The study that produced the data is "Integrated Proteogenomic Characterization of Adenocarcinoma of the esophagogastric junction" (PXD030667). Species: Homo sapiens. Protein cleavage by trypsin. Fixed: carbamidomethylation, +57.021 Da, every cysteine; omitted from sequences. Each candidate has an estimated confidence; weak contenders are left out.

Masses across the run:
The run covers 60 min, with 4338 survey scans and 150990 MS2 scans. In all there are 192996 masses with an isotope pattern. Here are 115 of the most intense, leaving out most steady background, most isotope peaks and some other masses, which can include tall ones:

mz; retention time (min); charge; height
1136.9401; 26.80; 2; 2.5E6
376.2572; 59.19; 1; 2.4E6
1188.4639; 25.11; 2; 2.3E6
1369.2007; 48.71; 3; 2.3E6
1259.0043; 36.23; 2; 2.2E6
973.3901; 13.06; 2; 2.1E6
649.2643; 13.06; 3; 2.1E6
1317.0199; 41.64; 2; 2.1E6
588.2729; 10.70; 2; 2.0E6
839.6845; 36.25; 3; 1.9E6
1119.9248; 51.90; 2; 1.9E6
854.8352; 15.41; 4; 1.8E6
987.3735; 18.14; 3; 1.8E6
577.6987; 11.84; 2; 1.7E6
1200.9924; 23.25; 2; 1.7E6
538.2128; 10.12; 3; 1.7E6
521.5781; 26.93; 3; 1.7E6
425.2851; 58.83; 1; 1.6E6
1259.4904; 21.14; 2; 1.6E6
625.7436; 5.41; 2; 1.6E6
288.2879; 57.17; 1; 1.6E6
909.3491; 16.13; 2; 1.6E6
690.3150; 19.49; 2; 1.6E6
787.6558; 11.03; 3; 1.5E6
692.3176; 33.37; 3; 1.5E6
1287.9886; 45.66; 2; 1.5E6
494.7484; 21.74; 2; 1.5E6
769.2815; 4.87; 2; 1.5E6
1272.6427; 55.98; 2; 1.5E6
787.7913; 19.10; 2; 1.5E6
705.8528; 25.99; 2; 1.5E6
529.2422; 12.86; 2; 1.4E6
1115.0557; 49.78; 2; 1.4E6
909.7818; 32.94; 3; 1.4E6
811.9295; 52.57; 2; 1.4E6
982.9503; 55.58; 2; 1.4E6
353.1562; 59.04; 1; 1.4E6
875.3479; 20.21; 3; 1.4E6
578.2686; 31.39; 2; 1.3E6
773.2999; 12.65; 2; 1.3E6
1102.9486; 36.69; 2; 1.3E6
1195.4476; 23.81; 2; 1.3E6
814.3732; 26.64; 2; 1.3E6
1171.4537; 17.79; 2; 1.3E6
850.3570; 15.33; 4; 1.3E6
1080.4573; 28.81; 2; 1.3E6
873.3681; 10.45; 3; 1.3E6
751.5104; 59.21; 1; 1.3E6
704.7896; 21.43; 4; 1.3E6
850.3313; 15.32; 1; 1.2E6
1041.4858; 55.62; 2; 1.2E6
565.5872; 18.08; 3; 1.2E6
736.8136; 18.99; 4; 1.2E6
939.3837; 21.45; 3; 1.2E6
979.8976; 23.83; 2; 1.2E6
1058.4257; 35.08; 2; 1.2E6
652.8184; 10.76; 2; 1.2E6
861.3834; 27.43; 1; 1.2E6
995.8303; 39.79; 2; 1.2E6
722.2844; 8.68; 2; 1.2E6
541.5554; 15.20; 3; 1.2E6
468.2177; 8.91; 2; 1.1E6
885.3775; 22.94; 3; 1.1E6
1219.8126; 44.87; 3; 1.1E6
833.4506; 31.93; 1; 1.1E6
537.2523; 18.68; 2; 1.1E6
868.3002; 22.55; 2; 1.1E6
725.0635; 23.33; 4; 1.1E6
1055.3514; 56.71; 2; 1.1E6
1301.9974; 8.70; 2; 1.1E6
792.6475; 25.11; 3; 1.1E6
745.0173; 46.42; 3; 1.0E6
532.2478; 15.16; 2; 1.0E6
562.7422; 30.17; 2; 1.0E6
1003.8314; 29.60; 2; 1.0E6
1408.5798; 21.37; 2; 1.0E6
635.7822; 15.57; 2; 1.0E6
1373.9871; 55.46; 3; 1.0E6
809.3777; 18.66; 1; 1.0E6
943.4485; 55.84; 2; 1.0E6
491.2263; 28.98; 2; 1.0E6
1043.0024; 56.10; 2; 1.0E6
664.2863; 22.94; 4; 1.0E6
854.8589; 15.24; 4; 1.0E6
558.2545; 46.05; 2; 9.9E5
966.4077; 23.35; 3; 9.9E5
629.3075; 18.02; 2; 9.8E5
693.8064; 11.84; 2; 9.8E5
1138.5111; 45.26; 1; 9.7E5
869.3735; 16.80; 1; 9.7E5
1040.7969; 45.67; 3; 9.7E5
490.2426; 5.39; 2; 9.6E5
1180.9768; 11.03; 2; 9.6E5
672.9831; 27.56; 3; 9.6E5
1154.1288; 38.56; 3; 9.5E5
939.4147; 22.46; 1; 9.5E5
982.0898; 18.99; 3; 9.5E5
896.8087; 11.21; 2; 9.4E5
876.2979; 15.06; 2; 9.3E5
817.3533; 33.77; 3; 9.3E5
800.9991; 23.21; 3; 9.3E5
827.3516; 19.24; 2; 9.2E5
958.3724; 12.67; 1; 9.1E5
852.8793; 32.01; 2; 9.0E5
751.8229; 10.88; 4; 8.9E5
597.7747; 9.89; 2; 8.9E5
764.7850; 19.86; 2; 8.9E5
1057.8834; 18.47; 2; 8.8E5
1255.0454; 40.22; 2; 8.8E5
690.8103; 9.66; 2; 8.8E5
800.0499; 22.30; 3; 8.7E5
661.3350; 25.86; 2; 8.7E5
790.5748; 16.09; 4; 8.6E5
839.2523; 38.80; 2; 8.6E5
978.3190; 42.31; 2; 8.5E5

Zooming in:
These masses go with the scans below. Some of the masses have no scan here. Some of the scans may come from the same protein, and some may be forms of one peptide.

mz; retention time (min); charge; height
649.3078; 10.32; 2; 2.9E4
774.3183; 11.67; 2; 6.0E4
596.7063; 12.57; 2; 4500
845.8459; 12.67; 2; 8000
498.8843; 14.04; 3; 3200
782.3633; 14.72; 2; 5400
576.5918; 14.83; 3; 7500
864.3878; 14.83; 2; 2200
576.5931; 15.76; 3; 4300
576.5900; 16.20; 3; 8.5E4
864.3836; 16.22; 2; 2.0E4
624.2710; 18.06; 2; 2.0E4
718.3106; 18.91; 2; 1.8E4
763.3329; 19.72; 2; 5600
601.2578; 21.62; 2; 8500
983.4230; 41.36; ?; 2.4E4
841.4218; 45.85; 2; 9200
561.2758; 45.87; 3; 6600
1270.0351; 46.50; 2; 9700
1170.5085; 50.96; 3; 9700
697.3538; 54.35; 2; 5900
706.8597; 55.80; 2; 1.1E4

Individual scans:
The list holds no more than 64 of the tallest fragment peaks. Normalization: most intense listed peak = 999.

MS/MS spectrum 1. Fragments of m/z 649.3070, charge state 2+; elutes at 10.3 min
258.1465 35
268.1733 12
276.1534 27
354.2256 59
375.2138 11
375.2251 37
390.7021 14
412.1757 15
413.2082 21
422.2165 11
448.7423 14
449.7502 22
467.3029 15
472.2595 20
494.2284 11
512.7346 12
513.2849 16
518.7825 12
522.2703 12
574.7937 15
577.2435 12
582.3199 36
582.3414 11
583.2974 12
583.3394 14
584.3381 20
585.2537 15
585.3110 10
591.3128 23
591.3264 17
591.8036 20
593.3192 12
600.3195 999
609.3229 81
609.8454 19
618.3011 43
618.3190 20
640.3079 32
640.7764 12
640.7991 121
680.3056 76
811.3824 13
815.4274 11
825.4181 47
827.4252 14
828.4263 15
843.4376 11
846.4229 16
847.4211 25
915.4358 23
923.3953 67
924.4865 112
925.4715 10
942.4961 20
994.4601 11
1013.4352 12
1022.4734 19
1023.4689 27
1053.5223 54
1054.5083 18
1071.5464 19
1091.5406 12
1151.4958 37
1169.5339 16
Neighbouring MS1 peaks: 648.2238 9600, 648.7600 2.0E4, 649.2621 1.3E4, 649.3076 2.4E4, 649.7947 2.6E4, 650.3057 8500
Annotated peaks: 276.1534 is y2; 375.2251 is y3; 618.3011 is y5; 846.4229 is y7; 1013.4352 is y8; 680.3056 is b5; 923.3953 is b7; 1022.4734 is b8; 1151.4958 is b9; 258.1465 is y2-H2O; 828.4263 is y7-H2O; 915.4358 is y8-H3PO4; 522.2703 is y9-H3PO4++; 268.1733 is b2-NH3; 354.2256 is b3-H3PO4; 467.3029 is b4-H3PO4; 582.3414 is b5-H3PO4; 825.4181 is b7-H3PO4; 413.2082 is b7-H3PO4++; 924.4865 is b8-H3PO4; 1053.5223 is b9-H3PO4; 600.3195 is p-H3PO4++; 640.3079 is p-H2O++; 640.7991 is p-NH3++
Best candidate: RKS[Phospho]LDNEVEK
ID confidence: near certain, 99%
Competing matches: n/a
Protein: Nostrin (NOSTRIN, Q8IVI9)

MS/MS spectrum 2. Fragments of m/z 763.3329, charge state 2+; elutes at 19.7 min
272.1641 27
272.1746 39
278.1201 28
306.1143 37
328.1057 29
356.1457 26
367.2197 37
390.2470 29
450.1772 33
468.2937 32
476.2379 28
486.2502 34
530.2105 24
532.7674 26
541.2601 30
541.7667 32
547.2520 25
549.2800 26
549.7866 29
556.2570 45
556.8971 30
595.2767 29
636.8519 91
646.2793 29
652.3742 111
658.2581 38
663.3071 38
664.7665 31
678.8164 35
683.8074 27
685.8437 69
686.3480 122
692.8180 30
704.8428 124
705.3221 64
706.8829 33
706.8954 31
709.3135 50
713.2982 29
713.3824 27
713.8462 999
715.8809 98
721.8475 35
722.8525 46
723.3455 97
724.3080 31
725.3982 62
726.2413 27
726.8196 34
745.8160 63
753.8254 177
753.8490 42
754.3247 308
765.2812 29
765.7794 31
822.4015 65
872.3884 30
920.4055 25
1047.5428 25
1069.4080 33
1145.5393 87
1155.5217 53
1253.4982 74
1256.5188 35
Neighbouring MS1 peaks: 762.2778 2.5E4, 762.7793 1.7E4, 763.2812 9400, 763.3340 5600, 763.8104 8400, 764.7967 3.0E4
Annotated peaks: 754.3247 is y8
Best candidate: TWGDLGAAAGGGT[Phospho]PSK
ID confidence: long shot, 30%
Competing matches: TWGDLGAAAGGGTPS[Phospho]K, long shot, 25%; GFIGT[Phospho]PAPPVCDSK, long shot, 5%; something unlisted, toss-up, 40%
Protein: cAMP-dependent protein kinase type II-beta regulatory subunit (PRKAR2B, P31323), if the peptide is right

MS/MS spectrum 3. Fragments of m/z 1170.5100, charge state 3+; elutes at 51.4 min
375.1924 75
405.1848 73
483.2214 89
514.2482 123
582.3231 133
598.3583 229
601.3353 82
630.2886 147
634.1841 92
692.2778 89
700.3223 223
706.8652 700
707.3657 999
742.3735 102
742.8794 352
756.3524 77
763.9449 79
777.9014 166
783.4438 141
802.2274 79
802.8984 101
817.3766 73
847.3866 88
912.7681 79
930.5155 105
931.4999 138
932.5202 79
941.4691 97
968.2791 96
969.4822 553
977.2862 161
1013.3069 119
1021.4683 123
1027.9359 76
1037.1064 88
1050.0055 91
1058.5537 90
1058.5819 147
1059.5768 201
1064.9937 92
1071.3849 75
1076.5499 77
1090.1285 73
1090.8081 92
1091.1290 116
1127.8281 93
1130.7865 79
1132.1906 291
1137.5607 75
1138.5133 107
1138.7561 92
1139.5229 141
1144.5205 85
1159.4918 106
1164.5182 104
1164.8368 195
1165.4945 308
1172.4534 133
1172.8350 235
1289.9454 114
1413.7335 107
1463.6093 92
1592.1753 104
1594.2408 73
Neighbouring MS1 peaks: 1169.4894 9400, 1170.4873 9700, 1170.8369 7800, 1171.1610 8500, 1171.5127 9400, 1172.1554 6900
Annotated peaks: 598.3583 is y5; 783.4438 is y7; 930.5155 is y8; 1058.5819 is y10; 706.8652 is y14++; 742.3735 is y15++; 777.9014 is y16++; 1164.5182 is p-H2O+++; 1164.8368 is p-NH3+++; 707.3657 is y14++ isotope
Best candidate: FAEEPM[Oxidation]QSDSEDGEEEEAAPADAGAFNAPVINR
ID confidence: toss-up, 60%
Competing matches: something unlisted, toss-up, 40%
Protein: cAMP-dependent protein kinase type II-beta regulatory subunit (PRKAR2B, P31323), if the peptide is right

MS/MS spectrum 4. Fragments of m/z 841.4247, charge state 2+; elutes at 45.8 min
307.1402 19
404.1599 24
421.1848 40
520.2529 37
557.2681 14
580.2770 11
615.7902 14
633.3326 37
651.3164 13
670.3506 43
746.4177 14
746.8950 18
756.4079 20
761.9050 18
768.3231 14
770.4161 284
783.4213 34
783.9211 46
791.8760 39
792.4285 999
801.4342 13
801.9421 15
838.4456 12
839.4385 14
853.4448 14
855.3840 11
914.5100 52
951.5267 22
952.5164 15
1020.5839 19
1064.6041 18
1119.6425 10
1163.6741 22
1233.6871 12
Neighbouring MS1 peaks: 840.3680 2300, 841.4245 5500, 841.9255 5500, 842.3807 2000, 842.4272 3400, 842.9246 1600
Annotated peaks: 307.1402 is y2; 421.1848 is y3; 520.2529 is y4; 633.3326 is y5; 746.4177 is y6; 914.5100 is y8; 768.3231 is b6; 404.1599 is y3-NH3; 557.2681 is b5-H3PO4; 670.3506 is b6-H3PO4; 838.4456 is b8-H3PO4; 951.5267 is b9-H3PO4; 1064.6041 is b10-H3PO4; 1163.6741 is b11-H3PO4; 792.4285 is p-H3PO4++
Best candidate: TS[Phospho]RTEIPALLVNCK
ID confidence: long shot, 35%
Competing matches: TSRT[Phospho]EIPALLVNCK, long shot, 30%; T[Phospho]SRTEIPALLVNCK, long shot, 30%
The doubt is over which residue is modified.
Protein: Nuclear receptor-interacting protein 2 (NRIP2, Q9BQI9)

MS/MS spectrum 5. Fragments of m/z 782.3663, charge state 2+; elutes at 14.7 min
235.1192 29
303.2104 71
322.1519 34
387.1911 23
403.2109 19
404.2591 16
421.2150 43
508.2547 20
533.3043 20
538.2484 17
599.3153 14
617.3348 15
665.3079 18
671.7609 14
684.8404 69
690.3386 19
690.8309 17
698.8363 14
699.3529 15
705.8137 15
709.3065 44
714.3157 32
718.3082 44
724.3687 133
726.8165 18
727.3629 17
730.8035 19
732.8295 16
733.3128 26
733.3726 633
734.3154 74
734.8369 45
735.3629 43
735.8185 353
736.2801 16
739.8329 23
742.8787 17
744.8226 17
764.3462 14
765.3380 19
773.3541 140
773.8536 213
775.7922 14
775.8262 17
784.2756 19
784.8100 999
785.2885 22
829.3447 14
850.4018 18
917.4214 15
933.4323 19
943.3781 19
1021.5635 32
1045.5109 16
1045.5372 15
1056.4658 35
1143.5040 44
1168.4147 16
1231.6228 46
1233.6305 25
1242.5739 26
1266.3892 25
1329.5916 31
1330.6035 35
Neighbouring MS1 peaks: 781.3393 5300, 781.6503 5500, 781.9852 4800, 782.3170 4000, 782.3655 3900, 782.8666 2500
Annotated peaks: 303.2104 is y2; 404.2591 is y3; 533.3043 is y4; 714.3157 is y5; 829.3447 is y6; 943.3781 is y7; 1056.4658 is y8; 1143.5040 is y9; 1242.5739 is y10; 1329.5916 is y11; 665.3079 is y11++; 235.1192 is b2; 322.1519 is b3; 421.2150 is b4; 508.2547 is b5; 850.4018 is b8; 709.3065 is b12++; 1045.5372 is y9-H3PO4; 1231.6228 is y11-H3PO4; 684.8404 is y12-H3PO4++; 403.2109 is b4-H2O; 933.4323 is b9-H3PO4; 733.3726 is p-H3PO4++; 773.3541 is p-H2O++; 773.8536 is p-NH3++; 1330.6035 is y11 isotope
Best candidate: PHSVSLNDT[Phospho]ETRK
ID confidence: near certain, 99%
Competing matches: n/a
Protein: Vesicle-associated membrane protein-associated protein A (VAPA, Q9P0L0)

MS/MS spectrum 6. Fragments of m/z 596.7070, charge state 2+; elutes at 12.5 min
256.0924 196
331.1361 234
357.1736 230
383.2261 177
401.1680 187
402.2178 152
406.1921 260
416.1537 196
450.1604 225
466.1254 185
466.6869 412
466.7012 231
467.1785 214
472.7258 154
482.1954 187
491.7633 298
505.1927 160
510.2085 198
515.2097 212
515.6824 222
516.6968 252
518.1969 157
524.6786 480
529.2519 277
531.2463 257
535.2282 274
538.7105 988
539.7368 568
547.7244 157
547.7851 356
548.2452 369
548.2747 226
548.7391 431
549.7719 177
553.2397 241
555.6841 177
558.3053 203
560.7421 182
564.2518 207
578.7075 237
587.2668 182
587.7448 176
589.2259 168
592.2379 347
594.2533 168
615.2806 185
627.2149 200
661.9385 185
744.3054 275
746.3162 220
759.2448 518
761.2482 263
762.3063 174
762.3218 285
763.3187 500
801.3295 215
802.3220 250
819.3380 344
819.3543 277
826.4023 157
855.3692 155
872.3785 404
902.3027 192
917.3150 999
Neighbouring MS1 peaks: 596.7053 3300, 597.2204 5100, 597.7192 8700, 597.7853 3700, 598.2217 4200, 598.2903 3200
Annotated peaks: 406.1921 is y3; 535.2282 is y4; 759.2448 is y6; 917.3150 is y8; 524.6786 is y9++; 518.1969 is y4-NH3; 331.1361 is y6-H3PO4++; 762.3218 is y7-H3PO4; 819.3380 is y8-H3PO4; 450.1604 is y8-H2O++; 515.6824 is y9-H2O++; 416.1537 is b5-H2O; 547.7244 is p-H3PO4++
Best candidate: GSMGTS[Phospho]GEACR
ID confidence: very likely, 95%
Competing matches: n/a
Protein: Basement membrane-specific heparan sulfate proteoglycan core protein (HSPG2, P98160)

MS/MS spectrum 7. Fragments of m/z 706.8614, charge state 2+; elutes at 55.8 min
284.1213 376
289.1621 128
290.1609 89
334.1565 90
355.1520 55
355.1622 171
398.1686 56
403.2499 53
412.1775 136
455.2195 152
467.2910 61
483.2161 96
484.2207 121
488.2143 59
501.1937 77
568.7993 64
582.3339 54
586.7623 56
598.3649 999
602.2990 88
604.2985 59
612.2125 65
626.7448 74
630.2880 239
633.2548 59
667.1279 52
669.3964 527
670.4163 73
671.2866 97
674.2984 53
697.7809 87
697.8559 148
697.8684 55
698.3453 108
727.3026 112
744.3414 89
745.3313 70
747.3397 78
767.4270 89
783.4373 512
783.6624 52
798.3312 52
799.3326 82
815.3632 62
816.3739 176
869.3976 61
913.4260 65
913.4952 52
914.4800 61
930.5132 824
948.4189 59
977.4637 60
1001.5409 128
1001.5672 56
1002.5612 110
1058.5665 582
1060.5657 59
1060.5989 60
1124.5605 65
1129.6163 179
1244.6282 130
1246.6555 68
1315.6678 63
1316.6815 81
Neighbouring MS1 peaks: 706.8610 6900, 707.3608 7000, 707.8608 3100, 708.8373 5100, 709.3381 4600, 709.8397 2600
Annotated peaks: 289.1621 is y2; 598.3649 is y5; 669.3964 is y6; 783.4373 is y7; 930.5132 is y8; 1001.5409 is y9; 1058.5665 is y10; 1129.6163 is y11; 1244.6282 is y12; 1315.6678 is y13; 284.1213 is b3; 355.1622 is b4; 412.1775 is b5; 483.2161 is b6; 630.2880 is b7; 744.3414 is b8; 815.3632 is b9; 1124.5605 is b12; 913.4952 is y8-NH3; 727.3026 is b8-NH3; 798.3312 is b9-NH3; 455.2195 is a6; 697.8684 is p-H2O++; 698.3453 is p-NH3++; 1316.6815 is y13 isotope
Best candidate: PADAGAFNAPVINR
ID confidence: near certain, 99%
Competing matches: n/a
Protein: cAMP-dependent protein kinase type II-beta regulatory subunit (PRKAR2B, P31323)

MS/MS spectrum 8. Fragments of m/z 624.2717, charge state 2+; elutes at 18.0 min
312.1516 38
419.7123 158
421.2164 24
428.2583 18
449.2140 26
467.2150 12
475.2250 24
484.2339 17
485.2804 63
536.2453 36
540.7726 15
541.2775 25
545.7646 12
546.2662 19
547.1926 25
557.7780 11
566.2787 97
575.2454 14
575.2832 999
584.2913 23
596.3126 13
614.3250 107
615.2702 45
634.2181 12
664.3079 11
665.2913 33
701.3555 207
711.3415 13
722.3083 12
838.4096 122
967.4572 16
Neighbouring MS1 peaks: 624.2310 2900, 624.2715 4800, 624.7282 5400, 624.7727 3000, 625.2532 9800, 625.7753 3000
Annotated peaks: 428.2583 is y4; 485.2804 is y5; 614.3250 is y6; 701.3555 is y7; 838.4096 is y8; 419.7123 is y8++; 967.4572 is y9; 484.2339 is y9++; 540.7726 is y10++; 547.1926 is b4; 634.2181 is b5; 596.3126 is y6-H2O; 475.2250 is y9-H2O++; 312.1516 is b3-H3PO4; 449.2140 is b4-H3PO4; 536.2453 is b5-H3PO4; 665.2913 is b6-H3PO4; 722.3083 is b7-H3PO4; 575.2832 is p-H3PO4++; 615.2702 is p-H2O++
Best candidate: S[Phospho]LEHSEGPVGR
ID confidence: near certain, 99%
Competing matches: n/a
Protein: Solute carrier family 38 member 10 (SLC38A10, Q9HBR0)

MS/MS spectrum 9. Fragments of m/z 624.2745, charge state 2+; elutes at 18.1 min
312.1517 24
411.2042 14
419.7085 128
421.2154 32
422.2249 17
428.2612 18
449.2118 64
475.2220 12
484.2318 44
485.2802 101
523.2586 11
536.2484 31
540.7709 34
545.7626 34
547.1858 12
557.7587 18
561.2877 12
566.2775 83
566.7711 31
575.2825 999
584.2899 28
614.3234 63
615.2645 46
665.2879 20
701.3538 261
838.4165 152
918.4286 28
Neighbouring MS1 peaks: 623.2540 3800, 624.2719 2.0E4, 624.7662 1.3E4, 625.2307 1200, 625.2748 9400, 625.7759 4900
The same precursor as scan 8 and at about the same time. Shared peaks include scan 8's y4, y5, y6, y7, y8, y8++, y9++ and y10++.
Annotated peaks: 428.2612 is y4; 485.2802 is y5; 614.3234 is y6; 701.3538 is y7; 838.4165 is y8; 419.7085 is y8++; 484.2318 is y9++; 540.7709 is y10++; 547.1858 is b4; 411.2042 is y8-NH3++; 475.2220 is y9-H2O++; 312.1517 is b3-H3PO4; 449.2118 is b4-H3PO4; 536.2484 is b5-H3PO4; 665.2879 is b6-H3PO4; 918.4286 is b9-H3PO4; 575.2825 is p-H3PO4++; 615.2645 is p-H2O++
Best candidate: S[Phospho]LEHSEGPVGR
ID confidence: near certain, 99%
Competing matches: n/a
Protein: Solute carrier family 38 member 10 (SLC38A10, Q9HBR0)

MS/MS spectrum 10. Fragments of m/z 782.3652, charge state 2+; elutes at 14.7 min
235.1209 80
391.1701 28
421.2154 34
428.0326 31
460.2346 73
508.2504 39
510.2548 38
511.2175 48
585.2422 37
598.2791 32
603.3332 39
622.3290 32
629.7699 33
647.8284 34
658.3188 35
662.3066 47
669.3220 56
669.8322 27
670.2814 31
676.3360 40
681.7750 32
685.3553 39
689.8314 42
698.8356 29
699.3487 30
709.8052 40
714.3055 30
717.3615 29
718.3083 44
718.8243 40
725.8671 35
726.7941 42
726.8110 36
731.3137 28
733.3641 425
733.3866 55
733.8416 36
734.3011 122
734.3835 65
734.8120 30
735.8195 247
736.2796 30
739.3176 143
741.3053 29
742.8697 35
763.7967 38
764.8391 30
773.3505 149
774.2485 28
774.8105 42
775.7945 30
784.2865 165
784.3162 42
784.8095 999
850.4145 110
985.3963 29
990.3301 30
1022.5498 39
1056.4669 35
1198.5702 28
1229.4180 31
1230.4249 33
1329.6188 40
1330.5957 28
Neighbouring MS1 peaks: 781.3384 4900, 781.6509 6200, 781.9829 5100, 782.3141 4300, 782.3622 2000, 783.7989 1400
The same neutral mass and time as scan 5, whose b2, b4, b5, b8, y5, y8 and y11 recur. So this is probably the same peptide, though this scan can't settle it alone.
Annotated peaks: -
Best candidate: none found

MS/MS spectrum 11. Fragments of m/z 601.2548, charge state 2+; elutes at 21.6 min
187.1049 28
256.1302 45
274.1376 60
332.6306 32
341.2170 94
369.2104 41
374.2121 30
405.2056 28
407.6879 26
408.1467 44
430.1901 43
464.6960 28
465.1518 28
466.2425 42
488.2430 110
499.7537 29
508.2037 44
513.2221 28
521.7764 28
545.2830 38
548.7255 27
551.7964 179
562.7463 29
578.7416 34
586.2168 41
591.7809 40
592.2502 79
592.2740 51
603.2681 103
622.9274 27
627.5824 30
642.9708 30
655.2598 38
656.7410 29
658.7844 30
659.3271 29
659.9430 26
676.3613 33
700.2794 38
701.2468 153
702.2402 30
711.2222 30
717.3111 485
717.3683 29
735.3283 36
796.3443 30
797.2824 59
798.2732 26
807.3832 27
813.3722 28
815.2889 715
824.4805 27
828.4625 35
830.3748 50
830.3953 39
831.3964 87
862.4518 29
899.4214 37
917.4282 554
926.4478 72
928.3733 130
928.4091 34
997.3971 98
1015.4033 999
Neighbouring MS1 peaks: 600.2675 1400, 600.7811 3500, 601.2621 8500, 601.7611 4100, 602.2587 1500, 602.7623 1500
Annotated peaks: 405.2056 is y3; 586.2168 is y4; 701.2468 is y5; 815.2889 is y6; 408.1467 is y6++; 928.3733 is y7; 464.6960 is y7++; 1015.4033 is y8; 508.2037 is y8++; 187.1049 is b2; 274.1376 is b3; 488.2430 is y4-H3PO4; 603.2681 is y5-H3PO4; 717.3111 is y6-H3PO4; 797.2824 is y6-H2O; 798.2732 is y6-NH3; 830.3953 is y7-H3PO4; 917.4282 is y8-H3PO4; 997.3971 is y8-H2O; 548.7255 is y9-H2O++; 256.1302 is b3-H2O; 369.2104 is b4-H2O; 592.2502 is p-H2O++; 430.1901 is internal-SLND
Best candidate: SVSLNDT[Phospho]ETR
ID confidence: very likely, 90%
Competing matches: SVSLNDTET[Phospho]R, long shot, 5%
The doubt is over which residue is modified.
Protein: Vesicle-associated membrane protein-associated protein A (VAPA, Q9P0L0)

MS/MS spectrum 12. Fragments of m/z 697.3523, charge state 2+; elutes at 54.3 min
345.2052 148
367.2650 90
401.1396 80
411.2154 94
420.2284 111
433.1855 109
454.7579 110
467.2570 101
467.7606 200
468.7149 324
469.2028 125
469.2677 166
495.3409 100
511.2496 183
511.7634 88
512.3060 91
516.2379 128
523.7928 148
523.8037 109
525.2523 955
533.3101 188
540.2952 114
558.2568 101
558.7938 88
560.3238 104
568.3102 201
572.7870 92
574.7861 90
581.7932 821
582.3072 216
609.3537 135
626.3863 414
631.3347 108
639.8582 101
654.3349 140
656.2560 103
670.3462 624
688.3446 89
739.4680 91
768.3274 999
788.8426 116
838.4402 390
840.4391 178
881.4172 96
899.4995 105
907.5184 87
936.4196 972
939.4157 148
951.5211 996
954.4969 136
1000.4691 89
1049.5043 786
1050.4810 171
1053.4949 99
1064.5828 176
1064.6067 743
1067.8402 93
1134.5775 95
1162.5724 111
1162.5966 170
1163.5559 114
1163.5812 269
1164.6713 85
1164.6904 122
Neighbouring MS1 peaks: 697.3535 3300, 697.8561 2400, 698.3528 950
Annotated peaks: 626.3863 is y6; 739.4680 is y7; 768.3274 is b6; 936.4196 is b8; 468.7149 is b8++; 1049.5043 is b9; 525.2523 is b9++; 1162.5966 is b10; 581.7932 is b10++; 631.3347 is b11++; 512.3060 is y5-NH3; 609.3537 is y6-NH3; 670.3462 is b6-H3PO4; 838.4402 is b8-H3PO4; 951.5211 is b9-H3PO4; 1064.6067 is b10-H3PO4; 572.7870 is b10-H2O++; 688.3446 is p-H2O++
Best candidate: TS[Phospho]RTEIPALLVN
ID confidence: toss-up, 55%
Competing matches: TSRT[Phospho]EIPALLVN, long shot, 25%; T[Phospho]SRTEIPALLVN, long shot, 20%
The doubt is over which residue is modified.
Protein: Nuclear receptor-interacting protein 2 (NRIP2, Q9BQI9)

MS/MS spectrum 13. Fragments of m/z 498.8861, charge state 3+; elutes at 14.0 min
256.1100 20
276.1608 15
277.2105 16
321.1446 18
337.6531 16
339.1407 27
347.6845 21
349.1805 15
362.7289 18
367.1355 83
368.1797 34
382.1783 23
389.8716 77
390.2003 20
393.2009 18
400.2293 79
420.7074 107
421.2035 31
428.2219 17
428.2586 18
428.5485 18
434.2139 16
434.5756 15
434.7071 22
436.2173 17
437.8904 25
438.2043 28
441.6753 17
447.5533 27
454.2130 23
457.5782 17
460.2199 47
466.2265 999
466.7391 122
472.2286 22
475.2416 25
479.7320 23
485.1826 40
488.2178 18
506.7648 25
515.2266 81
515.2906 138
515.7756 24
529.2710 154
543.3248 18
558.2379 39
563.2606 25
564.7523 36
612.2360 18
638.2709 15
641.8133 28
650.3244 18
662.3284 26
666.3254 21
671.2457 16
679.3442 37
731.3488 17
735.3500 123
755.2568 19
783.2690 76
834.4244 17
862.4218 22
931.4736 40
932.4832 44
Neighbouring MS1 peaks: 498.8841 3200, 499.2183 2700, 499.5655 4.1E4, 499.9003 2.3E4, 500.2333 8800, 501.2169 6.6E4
Annotated peaks: 400.2293 is y3; 529.2710 is y4; 666.3254 is y5; 515.2266 is y8++; 564.7523 is y9++; 367.1355 is b4; 563.2606 is b6; 662.3284 is b7; 612.2360 is b11++; 735.3500 is y6-H3PO4; 368.1797 is y6-H3PO4++; 834.4244 is y7-H3PO4; 931.4736 is y8-H3PO4; 515.7756 is y9-H3PO4++; 641.8133 is y11-H3PO4++; 731.3488 is b8-H3PO4; 434.7071 is b9-H3PO4++; 339.1407 is a4; 466.2265 is p-H3PO4+++; 932.4832 is y8-H3PO4 isotope
Best candidate: GGDHVPVS[Phospho]HEQPR
ID confidence: near certain, 99%
Competing matches: n/a
Protein: Solute carrier family 38 member 10 (SLC38A10, Q9HBR0)

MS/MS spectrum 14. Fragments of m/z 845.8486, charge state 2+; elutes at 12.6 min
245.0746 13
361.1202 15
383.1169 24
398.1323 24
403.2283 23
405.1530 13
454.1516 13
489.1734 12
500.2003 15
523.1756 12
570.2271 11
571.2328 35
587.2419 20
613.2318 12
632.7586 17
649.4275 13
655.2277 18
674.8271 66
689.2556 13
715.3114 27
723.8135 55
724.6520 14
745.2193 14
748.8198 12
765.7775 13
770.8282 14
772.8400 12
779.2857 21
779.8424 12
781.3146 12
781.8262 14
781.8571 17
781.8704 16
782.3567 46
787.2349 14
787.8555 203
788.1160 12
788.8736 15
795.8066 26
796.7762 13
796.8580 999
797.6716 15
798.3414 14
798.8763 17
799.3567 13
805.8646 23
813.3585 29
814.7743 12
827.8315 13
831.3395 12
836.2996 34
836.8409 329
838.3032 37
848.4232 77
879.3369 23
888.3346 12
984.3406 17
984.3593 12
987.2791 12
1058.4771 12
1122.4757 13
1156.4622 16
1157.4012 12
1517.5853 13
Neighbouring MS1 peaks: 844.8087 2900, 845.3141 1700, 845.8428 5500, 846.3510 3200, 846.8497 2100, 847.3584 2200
Annotated peaks: 403.2283 is y3; 570.2271 is y4; 813.3585 is y6; 587.2419 is y10++; 723.8135 is y13++; 781.3146 is y14++; 245.0746 is b2; 1156.4622 is y10-NH3; 674.8271 is y13-H3PO4++; 500.2003 is b5-H2O; 571.2328 is b6-H2O; 796.8580 is p-H3PO4++; 836.8409 is p-H2O++
Best candidate: EDSSVASSDRSS[Phospho]VER
ID confidence: toss-up, 60%
Competing matches: EDSSVASSDRS[Phospho]SVER, long shot, 10%; EDSSVASS[Phospho]DRSSVER, long shot, 10%; EDSSVAS[Phospho]SDRSSVER, long shot, 5%
The doubt is over which residue is modified.
Protein: Transcription regulator protein BACH1 (BACH1, O14867)

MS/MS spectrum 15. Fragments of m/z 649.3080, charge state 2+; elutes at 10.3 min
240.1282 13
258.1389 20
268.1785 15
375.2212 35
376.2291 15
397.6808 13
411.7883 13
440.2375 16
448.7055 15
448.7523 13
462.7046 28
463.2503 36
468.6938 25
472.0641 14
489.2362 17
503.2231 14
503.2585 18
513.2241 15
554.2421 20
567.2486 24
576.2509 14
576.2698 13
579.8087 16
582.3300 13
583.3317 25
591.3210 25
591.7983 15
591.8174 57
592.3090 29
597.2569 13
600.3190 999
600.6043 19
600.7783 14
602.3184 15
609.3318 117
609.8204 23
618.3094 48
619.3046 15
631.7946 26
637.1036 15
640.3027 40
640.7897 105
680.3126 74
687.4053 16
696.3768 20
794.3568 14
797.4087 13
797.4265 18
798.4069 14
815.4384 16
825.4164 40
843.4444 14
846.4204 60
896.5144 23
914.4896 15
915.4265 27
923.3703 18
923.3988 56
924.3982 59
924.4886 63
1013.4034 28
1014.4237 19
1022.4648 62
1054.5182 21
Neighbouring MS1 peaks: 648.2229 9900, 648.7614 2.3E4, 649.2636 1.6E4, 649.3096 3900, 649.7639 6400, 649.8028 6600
The same precursor as scan 1 and at about the same time. Shared peaks include that scan's b5, b7, b8, y3, y5 and y7.
Annotated peaks: 375.2212 is y3; 618.3094 is y5; 846.4204 is y7; 680.3126 is b5; 794.3568 is b6; 397.6808 is b6++; 923.3988 is b7; 1022.4648 is b8; 268.1785 is b2-NH3; 582.3300 is b5-H3PO4; 696.3768 is b6-H3PO4; 825.4164 is b7-H3PO4; 924.4886 is b8-H3PO4; 503.2231 is b8-NH3++; 567.2486 is b9-H2O++; 600.3190 is p-H3PO4++; 640.3027 is p-H2O++; 924.3982 is b7 isotope
Best candidate: RKS[Phospho]LDNEVEK
ID confidence: near certain, 99%
Competing matches: n/a
Protein: Nostrin (NOSTRIN, Q8IVI9)

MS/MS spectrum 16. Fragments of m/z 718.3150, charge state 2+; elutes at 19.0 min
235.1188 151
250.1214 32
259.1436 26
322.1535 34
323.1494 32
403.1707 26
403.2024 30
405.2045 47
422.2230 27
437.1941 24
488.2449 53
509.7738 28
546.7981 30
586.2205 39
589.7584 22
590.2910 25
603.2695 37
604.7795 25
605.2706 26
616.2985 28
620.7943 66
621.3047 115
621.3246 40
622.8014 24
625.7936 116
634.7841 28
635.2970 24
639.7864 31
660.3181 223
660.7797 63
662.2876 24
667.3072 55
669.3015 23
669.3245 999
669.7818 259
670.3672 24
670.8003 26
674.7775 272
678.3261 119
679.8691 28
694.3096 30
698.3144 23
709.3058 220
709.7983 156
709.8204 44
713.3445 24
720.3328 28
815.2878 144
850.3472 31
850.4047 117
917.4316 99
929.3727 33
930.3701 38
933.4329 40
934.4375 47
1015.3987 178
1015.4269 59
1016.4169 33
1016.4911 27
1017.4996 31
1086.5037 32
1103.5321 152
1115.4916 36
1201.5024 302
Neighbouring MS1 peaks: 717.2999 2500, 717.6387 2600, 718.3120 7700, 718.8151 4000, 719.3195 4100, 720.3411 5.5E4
Relative to scan 5, this peptide measures about 128.10 Da lighter. Shared peaks include that scan's b2, b3 and b8. Moved by the same mass: that scan's y4 to 405.2045 (y3 here), y5 to 586.2205 (y4 here), y7 to 815.2878 (y6 here), y9 to 1015.3987 (y8 here), y11 to 1201.5024 (y10 here).
Annotated peaks: 405.2045 is y3; 586.2205 is y4; 815.2878 is y6; 1015.3987 is y8; 1201.5024 is y10; 669.7818 is y11++; 235.1188 is b2; 322.1535 is b3; 621.3246 is b6; 850.4047 is b8; 259.1436 is y2-NH3; 488.2449 is y4-H3PO4; 603.2695 is y5-H3PO4; 917.4316 is y8-H3PO4; 1016.4911 is y9-H3PO4; 1103.5321 is y10-H3PO4; 620.7943 is y11-H3PO4++; 660.7797 is y11-H2O++; 403.2024 is b4-H2O; 933.4329 is b9-H3PO4; 669.3245 is p-H3PO4++; 709.3058 is p-H2O++; 709.7983 is p-NH3++; 934.4375 is b9-H3PO4 isotope; 1017.4996 is y9-H3PO4 isotope
Best candidate: PHSVSLNDT[Phospho]ETR
ID confidence: very likely, 95%
Competing matches: n/a
Protein: Vesicle-associated membrane protein-associated protein A (VAPA, Q9P0L0)

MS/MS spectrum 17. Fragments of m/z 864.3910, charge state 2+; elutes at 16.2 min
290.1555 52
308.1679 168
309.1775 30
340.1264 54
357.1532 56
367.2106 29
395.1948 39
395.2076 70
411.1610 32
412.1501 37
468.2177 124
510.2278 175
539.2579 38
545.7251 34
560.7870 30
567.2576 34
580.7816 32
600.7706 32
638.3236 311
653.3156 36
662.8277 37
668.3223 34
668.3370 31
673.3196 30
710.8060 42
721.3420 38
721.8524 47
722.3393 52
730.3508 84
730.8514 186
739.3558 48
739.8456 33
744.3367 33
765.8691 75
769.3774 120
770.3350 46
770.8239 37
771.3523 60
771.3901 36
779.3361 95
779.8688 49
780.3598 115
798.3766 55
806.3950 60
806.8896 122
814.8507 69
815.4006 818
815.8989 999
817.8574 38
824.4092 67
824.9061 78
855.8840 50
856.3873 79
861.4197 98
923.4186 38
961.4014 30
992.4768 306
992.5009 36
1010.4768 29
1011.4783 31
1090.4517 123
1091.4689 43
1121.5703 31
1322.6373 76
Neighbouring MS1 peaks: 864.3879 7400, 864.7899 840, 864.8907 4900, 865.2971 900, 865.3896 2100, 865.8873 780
Annotated peaks: 668.3370 is y6; 769.3774 is y7; 1090.4517 is y10; 545.7251 is y10++; 710.8060 is y13++; 779.3361 is y14++; 814.8507 is y15++; 308.1679 is b3; 395.2076 is b4; 510.2278 is b5; 638.3236 is b6; 992.4768 is y10-H3PO4; 560.7870 is y11-H3PO4++; 600.7706 is y11-H2O++; 1322.6373 is y13-H3PO4; 730.3508 is y14-H3PO4++; 770.3350 is y14-H2O++; 770.8239 is y14-NH3++; 765.8691 is y15-H3PO4++; 290.1555 is b3-H2O; 861.4197 is b9-H3PO4; 815.4006 is p-H3PO4++; 855.8840 is p-NH3++; 340.1264 is internal-HSD; 411.1610 is internal-AHSD; 468.2177 is internal-HSDK; 815.8989 is p-H3PO4++ isotope; 856.3873 is p-NH3++ isotope
Best candidate: VAHSDKPGS[Phospho]TSTASFR
ID confidence: near certain, 98%
Competing matches: n/a
Protein: Vesicle-associated membrane protein-associated protein A (VAPA, Q9P0L0)

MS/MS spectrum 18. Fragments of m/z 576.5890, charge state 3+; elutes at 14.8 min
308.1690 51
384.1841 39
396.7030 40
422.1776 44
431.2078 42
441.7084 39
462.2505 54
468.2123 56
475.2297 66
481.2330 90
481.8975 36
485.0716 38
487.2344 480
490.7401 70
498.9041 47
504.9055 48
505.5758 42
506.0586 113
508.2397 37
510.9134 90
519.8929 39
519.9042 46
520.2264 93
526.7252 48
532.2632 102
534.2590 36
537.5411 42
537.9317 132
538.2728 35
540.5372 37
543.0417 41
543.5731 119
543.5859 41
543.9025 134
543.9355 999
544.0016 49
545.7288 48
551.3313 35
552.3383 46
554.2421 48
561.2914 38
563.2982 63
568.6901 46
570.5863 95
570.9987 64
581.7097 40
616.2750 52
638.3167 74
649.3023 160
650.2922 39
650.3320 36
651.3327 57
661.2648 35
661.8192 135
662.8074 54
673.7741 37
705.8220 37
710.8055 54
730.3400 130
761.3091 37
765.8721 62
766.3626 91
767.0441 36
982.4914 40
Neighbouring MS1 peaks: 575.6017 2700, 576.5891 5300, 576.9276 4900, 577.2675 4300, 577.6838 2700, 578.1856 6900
Same neutral mass as scan 17, in a different charge state. A modification may sit on another residue here, which would move the fragments between the two sites. The peaks in common include that scan's b3, b6, y10++ and y13++.
Annotated peaks: 661.2648 is y5; 545.7288 is y10++; 710.8055 is y13++; 519.8929 is y14+++; 543.5731 is y15+++; 308.1690 is b3; 638.3167 is b6; 396.7030 is b8++; 490.7401 is b10++; 534.2590 is b11++; 462.2505 is y4-H3PO4; 563.2982 is y5-H3PO4; 650.3320 is y6-H3PO4; 661.8192 is y13-H3PO4++; 730.3400 is y14-H3PO4++; 765.8721 is y15-H3PO4++; 431.2078 is b9-H2O++; 543.9355 is p-H3PO4+++; 570.5863 is p-H2O+++; 543.9025 is y15+++ isotope
Best candidate: VAHSDKPGSTSTAS[Phospho]FR
ID confidence: very likely, 85%
Competing matches: VAHSDKPGSTST[Phospho]ASFR, long shot, 10%
The doubt is over which residue is modified.
Protein: Vesicle-associated membrane protein-associated protein A (VAPA, Q9P0L0)

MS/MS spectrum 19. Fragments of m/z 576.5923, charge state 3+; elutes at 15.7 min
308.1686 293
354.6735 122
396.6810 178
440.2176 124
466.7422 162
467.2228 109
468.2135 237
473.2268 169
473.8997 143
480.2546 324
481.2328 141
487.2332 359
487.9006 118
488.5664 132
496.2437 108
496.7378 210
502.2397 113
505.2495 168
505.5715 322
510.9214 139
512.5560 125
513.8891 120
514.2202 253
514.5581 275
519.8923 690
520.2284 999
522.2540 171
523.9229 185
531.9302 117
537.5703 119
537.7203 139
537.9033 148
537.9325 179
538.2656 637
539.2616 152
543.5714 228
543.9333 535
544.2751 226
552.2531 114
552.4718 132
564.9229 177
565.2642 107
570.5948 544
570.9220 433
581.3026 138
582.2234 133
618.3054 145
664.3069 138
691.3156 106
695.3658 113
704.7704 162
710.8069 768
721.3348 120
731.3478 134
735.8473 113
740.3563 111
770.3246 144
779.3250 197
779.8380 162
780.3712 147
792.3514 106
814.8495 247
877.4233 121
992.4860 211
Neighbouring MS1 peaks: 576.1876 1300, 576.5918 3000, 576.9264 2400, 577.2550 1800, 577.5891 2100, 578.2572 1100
Same precursor as scan 18. A modification may sit on another residue here, which would move the fragments between the two sites. Shared peaks include scan 18's b3, y13++, y14+++ and y15+++.
Annotated peaks: 480.2546 is y4; 581.3026 is y5; 710.8069 is y13++; 519.8923 is y14+++; 814.8495 is y15++; 543.5714 is y15+++; 308.1686 is b3; 440.2176 is b9++; 992.4860 is y10-H3PO4; 496.7378 is y10-H3PO4++; 618.3054 is y12-H3PO4++; 770.3246 is y14-H2O++; 543.9333 is p-H3PO4+++; 570.5948 is p-H2O+++; 570.9220 is p-NH3+++; 520.2284 is y14+++ isotope
Best candidate: VAHSDKPGSTS[Phospho]TASFR
ID confidence: toss-up, 60%
Competing matches: VAHSDKPGST[Phospho]STASFR, long shot, 25%; VAHSDKPGS[Phospho]TSTASFR, long shot, 10%
The doubt is over which residue is modified.
Protein: Vesicle-associated membrane protein-associated protein A (VAPA, Q9P0L0)

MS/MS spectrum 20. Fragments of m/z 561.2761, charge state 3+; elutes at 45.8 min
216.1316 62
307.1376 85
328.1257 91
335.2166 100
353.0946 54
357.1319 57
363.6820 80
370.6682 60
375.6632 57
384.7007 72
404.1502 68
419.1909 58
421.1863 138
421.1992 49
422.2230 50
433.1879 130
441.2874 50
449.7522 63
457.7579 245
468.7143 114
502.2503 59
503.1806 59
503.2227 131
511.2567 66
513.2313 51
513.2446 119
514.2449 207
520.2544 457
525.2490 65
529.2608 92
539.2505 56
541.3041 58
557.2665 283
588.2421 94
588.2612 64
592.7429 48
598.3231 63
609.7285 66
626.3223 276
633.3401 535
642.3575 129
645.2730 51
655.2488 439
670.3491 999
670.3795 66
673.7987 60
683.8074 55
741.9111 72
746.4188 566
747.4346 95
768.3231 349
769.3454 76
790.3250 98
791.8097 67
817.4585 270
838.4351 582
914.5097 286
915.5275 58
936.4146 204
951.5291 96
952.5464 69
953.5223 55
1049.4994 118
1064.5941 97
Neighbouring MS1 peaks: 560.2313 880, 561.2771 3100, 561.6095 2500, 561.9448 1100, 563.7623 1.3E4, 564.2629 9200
Annotated peaks: 307.1376 is y2; 421.1863 is y3; 520.2544 is y4; 633.3401 is y5; 746.4188 is y6; 817.4585 is y7; 914.5097 is y8; 457.7579 is y8++; 655.2488 is b5; 328.1257 is b5++; 768.3231 is b6; 433.1879 is b7++; 936.4146 is b8; 468.7143 is b8++; 1049.4994 is b9; 525.2490 is b9++; 503.2227 is y4-NH3; 741.9111 is y13-H3PO4++; 557.2665 is b5-H3PO4; 670.3491 is b6-H3PO4; 375.6632 is b6-H2O++; 838.4351 is b8-H3PO4; 951.5291 is b9-H3PO4; 1064.5941 is b10-H3PO4
Best candidate: TS[Phospho]RTEIPALLVNCK
ID confidence: toss-up, 60%
Competing matches: TSRT[Phospho]EIPALLVNCK, long shot, 25%; T[Phospho]SRTEIPALLVNCK, long shot, 15%
The doubt is over which residue is modified.
Protein: Nuclear receptor-interacting protein 2 (NRIP2, Q9BQI9)

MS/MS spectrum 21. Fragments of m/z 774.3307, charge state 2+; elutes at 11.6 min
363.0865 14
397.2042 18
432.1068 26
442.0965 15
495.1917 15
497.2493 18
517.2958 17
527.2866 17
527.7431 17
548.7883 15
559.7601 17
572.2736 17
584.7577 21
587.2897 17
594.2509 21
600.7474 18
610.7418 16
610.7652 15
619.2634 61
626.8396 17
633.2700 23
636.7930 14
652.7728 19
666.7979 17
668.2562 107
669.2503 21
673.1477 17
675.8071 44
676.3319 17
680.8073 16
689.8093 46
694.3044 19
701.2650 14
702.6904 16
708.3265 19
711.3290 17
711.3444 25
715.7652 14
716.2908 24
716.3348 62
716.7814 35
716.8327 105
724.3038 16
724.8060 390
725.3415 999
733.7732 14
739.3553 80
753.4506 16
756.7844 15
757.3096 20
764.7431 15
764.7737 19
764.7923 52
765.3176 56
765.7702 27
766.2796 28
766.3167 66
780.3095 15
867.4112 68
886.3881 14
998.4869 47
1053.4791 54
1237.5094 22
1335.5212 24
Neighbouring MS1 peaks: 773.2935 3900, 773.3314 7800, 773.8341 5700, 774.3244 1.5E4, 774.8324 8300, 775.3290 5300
Annotated peaks: 497.2493 is y4; 739.3553 is y7; 867.4112 is y8; 1053.4791 is y10; 584.7577 is y11++; 1335.5212 is y12; 668.2562 is y12++; 724.8060 is y13++; 495.1917 is b4; 1237.5094 is y12-H3PO4; 619.2634 is y12-H3PO4++; 675.8071 is y13-H3PO4++; 716.2908 is y13-NH3++; 397.2042 is b4-H3PO4; 711.3290 is b7-H3PO4; 725.3415 is p-H3PO4++; 765.3176 is p-H2O++
Best candidate: VIS[Phospho]DGEQGGQQGHR
ID confidence: near certain, 99%
Competing matches: n/a
Protein: Solute carrier family 38 member 10 (SLC38A10, Q9HBR0)

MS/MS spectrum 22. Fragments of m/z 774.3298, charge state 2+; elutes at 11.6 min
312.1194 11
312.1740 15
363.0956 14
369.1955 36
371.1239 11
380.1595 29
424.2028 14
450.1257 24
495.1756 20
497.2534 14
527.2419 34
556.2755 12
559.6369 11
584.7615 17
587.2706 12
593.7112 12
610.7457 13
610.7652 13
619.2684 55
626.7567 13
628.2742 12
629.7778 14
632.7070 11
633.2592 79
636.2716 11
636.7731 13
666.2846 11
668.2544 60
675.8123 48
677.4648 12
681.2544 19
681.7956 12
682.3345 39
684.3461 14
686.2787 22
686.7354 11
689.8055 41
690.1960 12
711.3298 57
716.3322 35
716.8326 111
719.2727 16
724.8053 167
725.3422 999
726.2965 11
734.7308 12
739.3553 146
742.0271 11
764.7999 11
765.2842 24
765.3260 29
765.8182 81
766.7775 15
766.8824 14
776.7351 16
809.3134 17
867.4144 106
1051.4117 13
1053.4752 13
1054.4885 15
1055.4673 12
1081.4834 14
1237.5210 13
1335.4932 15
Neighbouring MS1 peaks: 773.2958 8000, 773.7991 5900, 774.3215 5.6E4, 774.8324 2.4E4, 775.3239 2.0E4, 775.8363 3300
The same precursor as scan 21 and at about the same time. Recurring here: scan 21's y4, y7, y8, y10, y11++, y12, y12++ and y13++.
Annotated peaks: 312.1740 is y2; 369.1955 is y3; 497.2534 is y4; 682.3345 is y6; 739.3553 is y7; 867.4144 is y8; 1053.4752 is y10; 527.2419 is y10++; 584.7615 is y11++; 1335.4932 is y12; 668.2544 is y12++; 724.8053 is y13++; 380.1595 is b3; 495.1756 is b4; 681.2544 is b6; 809.3134 is b7; 1051.4117 is b10; 1237.5210 is y12-H3PO4; 619.2684 is y12-H3PO4++; 675.8123 is y13-H3PO4++; 711.3298 is b7-H3PO4; 1081.4834 is b11-H3PO4; 725.3422 is p-H3PO4++; 765.3260 is p-H2O++; 765.8182 is p-NH3++
Best candidate: VIS[Phospho]DGEQGGQQGHR
ID confidence: near certain, 99%
Competing matches: n/a
Protein: Solute carrier family 38 member 10 (SLC38A10, Q9HBR0)

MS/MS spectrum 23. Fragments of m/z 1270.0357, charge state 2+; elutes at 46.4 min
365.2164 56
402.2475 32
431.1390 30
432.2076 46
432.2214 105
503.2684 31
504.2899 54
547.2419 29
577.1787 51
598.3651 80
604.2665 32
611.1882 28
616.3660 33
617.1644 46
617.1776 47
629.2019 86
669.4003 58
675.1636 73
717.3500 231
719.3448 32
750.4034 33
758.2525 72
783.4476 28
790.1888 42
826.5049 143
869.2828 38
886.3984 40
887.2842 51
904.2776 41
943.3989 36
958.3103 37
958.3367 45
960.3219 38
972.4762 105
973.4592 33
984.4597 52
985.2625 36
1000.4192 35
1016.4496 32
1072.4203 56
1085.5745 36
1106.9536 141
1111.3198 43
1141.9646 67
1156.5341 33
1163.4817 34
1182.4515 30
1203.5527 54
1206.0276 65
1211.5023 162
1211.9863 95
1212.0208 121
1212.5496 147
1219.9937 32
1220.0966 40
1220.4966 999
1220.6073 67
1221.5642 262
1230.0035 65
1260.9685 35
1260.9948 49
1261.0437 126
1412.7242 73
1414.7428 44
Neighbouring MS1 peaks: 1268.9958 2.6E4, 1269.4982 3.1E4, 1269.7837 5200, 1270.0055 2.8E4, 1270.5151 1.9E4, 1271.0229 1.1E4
Against scan 7, the neutral mass is about 1126.35 Da heavier. Shared peaks include that scan's y5, y6 and y7.
Annotated peaks: 402.2475 is y3; 598.3651 is y5; 669.4003 is y6; 783.4476 is y7; 1412.7242 is y14; 985.2625 is b8; 629.2019 is b6-H3PO4; 758.2525 is b7-H3PO4; 887.2842 is b8-H3PO4; 958.3367 is b9-H3PO4
Best candidate: S[Phospho]EDGEEEEAAPADAGAFNAPVINR
ID confidence: very likely, 90%
Competing matches: n/a
Protein: cAMP-dependent protein kinase type II-beta regulatory subunit (PRKAR2B, P31323)

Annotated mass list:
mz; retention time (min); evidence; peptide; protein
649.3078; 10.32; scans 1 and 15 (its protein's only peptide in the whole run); RKS[Phospho]LDNEVEK; NOSTRIN (rests on one peptide)
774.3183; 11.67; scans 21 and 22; VIS[Phospho]DGEQGGQQGHR; SLC38A10
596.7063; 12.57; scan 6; GSMGTS[Phospho]GEACR; HSPG2
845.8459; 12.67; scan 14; EDSSVASSDRSS[Phospho]VER (site uncertain); BACH1
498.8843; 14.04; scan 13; GGDHVPVS[Phospho]HEQPR; SLC38A10
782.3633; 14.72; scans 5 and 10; PHSVSLNDT[Phospho]ETRK; VAPA
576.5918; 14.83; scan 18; VAHSDKPGSTSTAS[Phospho]FR (site uncertain); VAPA
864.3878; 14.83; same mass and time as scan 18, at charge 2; VAHSDKPGSTSTAS[Phospho]FR (site uncertain); VAPA
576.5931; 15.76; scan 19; VAHSDKPGSTS[Phospho]TASFR (site uncertain); VAPA
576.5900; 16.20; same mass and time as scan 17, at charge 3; VAHSDKPGS[Phospho]TSTASFR; VAPA
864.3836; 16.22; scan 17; VAHSDKPGS[Phospho]TSTASFR; VAPA
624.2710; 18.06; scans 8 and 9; S[Phospho]LEHSEGPVGR; SLC38A10
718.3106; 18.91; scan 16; PHSVSLNDT[Phospho]ETR; VAPA
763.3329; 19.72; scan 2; TWGDLGAAAGGGT[Phospho]PSK (only a guess); PRKAR2B, if the peptide is right
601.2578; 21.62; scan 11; SVSLNDT[Phospho]ETR (site uncertain); VAPA
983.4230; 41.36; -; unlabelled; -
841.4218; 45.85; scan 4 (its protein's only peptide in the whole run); TS[Phospho]RTEIPALLVNCK (site uncertain); NRIP2 (rests on one peptide)
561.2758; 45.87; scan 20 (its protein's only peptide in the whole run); TS[Phospho]RTEIPALLVNCK (site uncertain); NRIP2 (rests on one peptide)
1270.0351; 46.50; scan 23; S[Phospho]EDGEEEEAAPADAGAFNAPVINR; PRKAR2B
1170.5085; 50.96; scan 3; FAEEPM[Oxidation]QSDSEDGEEEEAAPADAGAFNAPVINR (uncertain); PRKAR2B, if the peptide is right
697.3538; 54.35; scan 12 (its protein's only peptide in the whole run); TS[Phospho]RTEIPALLVN (site uncertain); NRIP2 (rests on one peptide)
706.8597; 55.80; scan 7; PADAGAFNAPVINR; PRKAR2B

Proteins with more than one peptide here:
- Scans 4, 12 and 20: 2 peptides of Nuclear receptor-interacting protein 2 (NRIP2, Q9BQI9). These scans cover residues 152-165 of its 281 residues.
- Scans 5, 11, 16, 17, 18 and 19: 4 peptides of Vesicle-associated membrane protein-associated protein A (VAPA, Q9P0L0). These scans cover residues 162-174 and 206-221 of its 249 residues.
- Scans 7 and 23: 2 peptides of cAMP-dependent protein kinase type II-beta regulatory subunit (PRKAR2B, P31323). These scans cover residues 85-108 of its 418 residues. Scans 2 and 3 may belong here too.
- Scans 8, 9, 13, 21 and 22: 3 peptides of Solute carrier family 38 member 10 (SLC38A10, Q9HBR0). These scans cover residues 802-812, 963-976 and 990-1002 of its 1119 residues.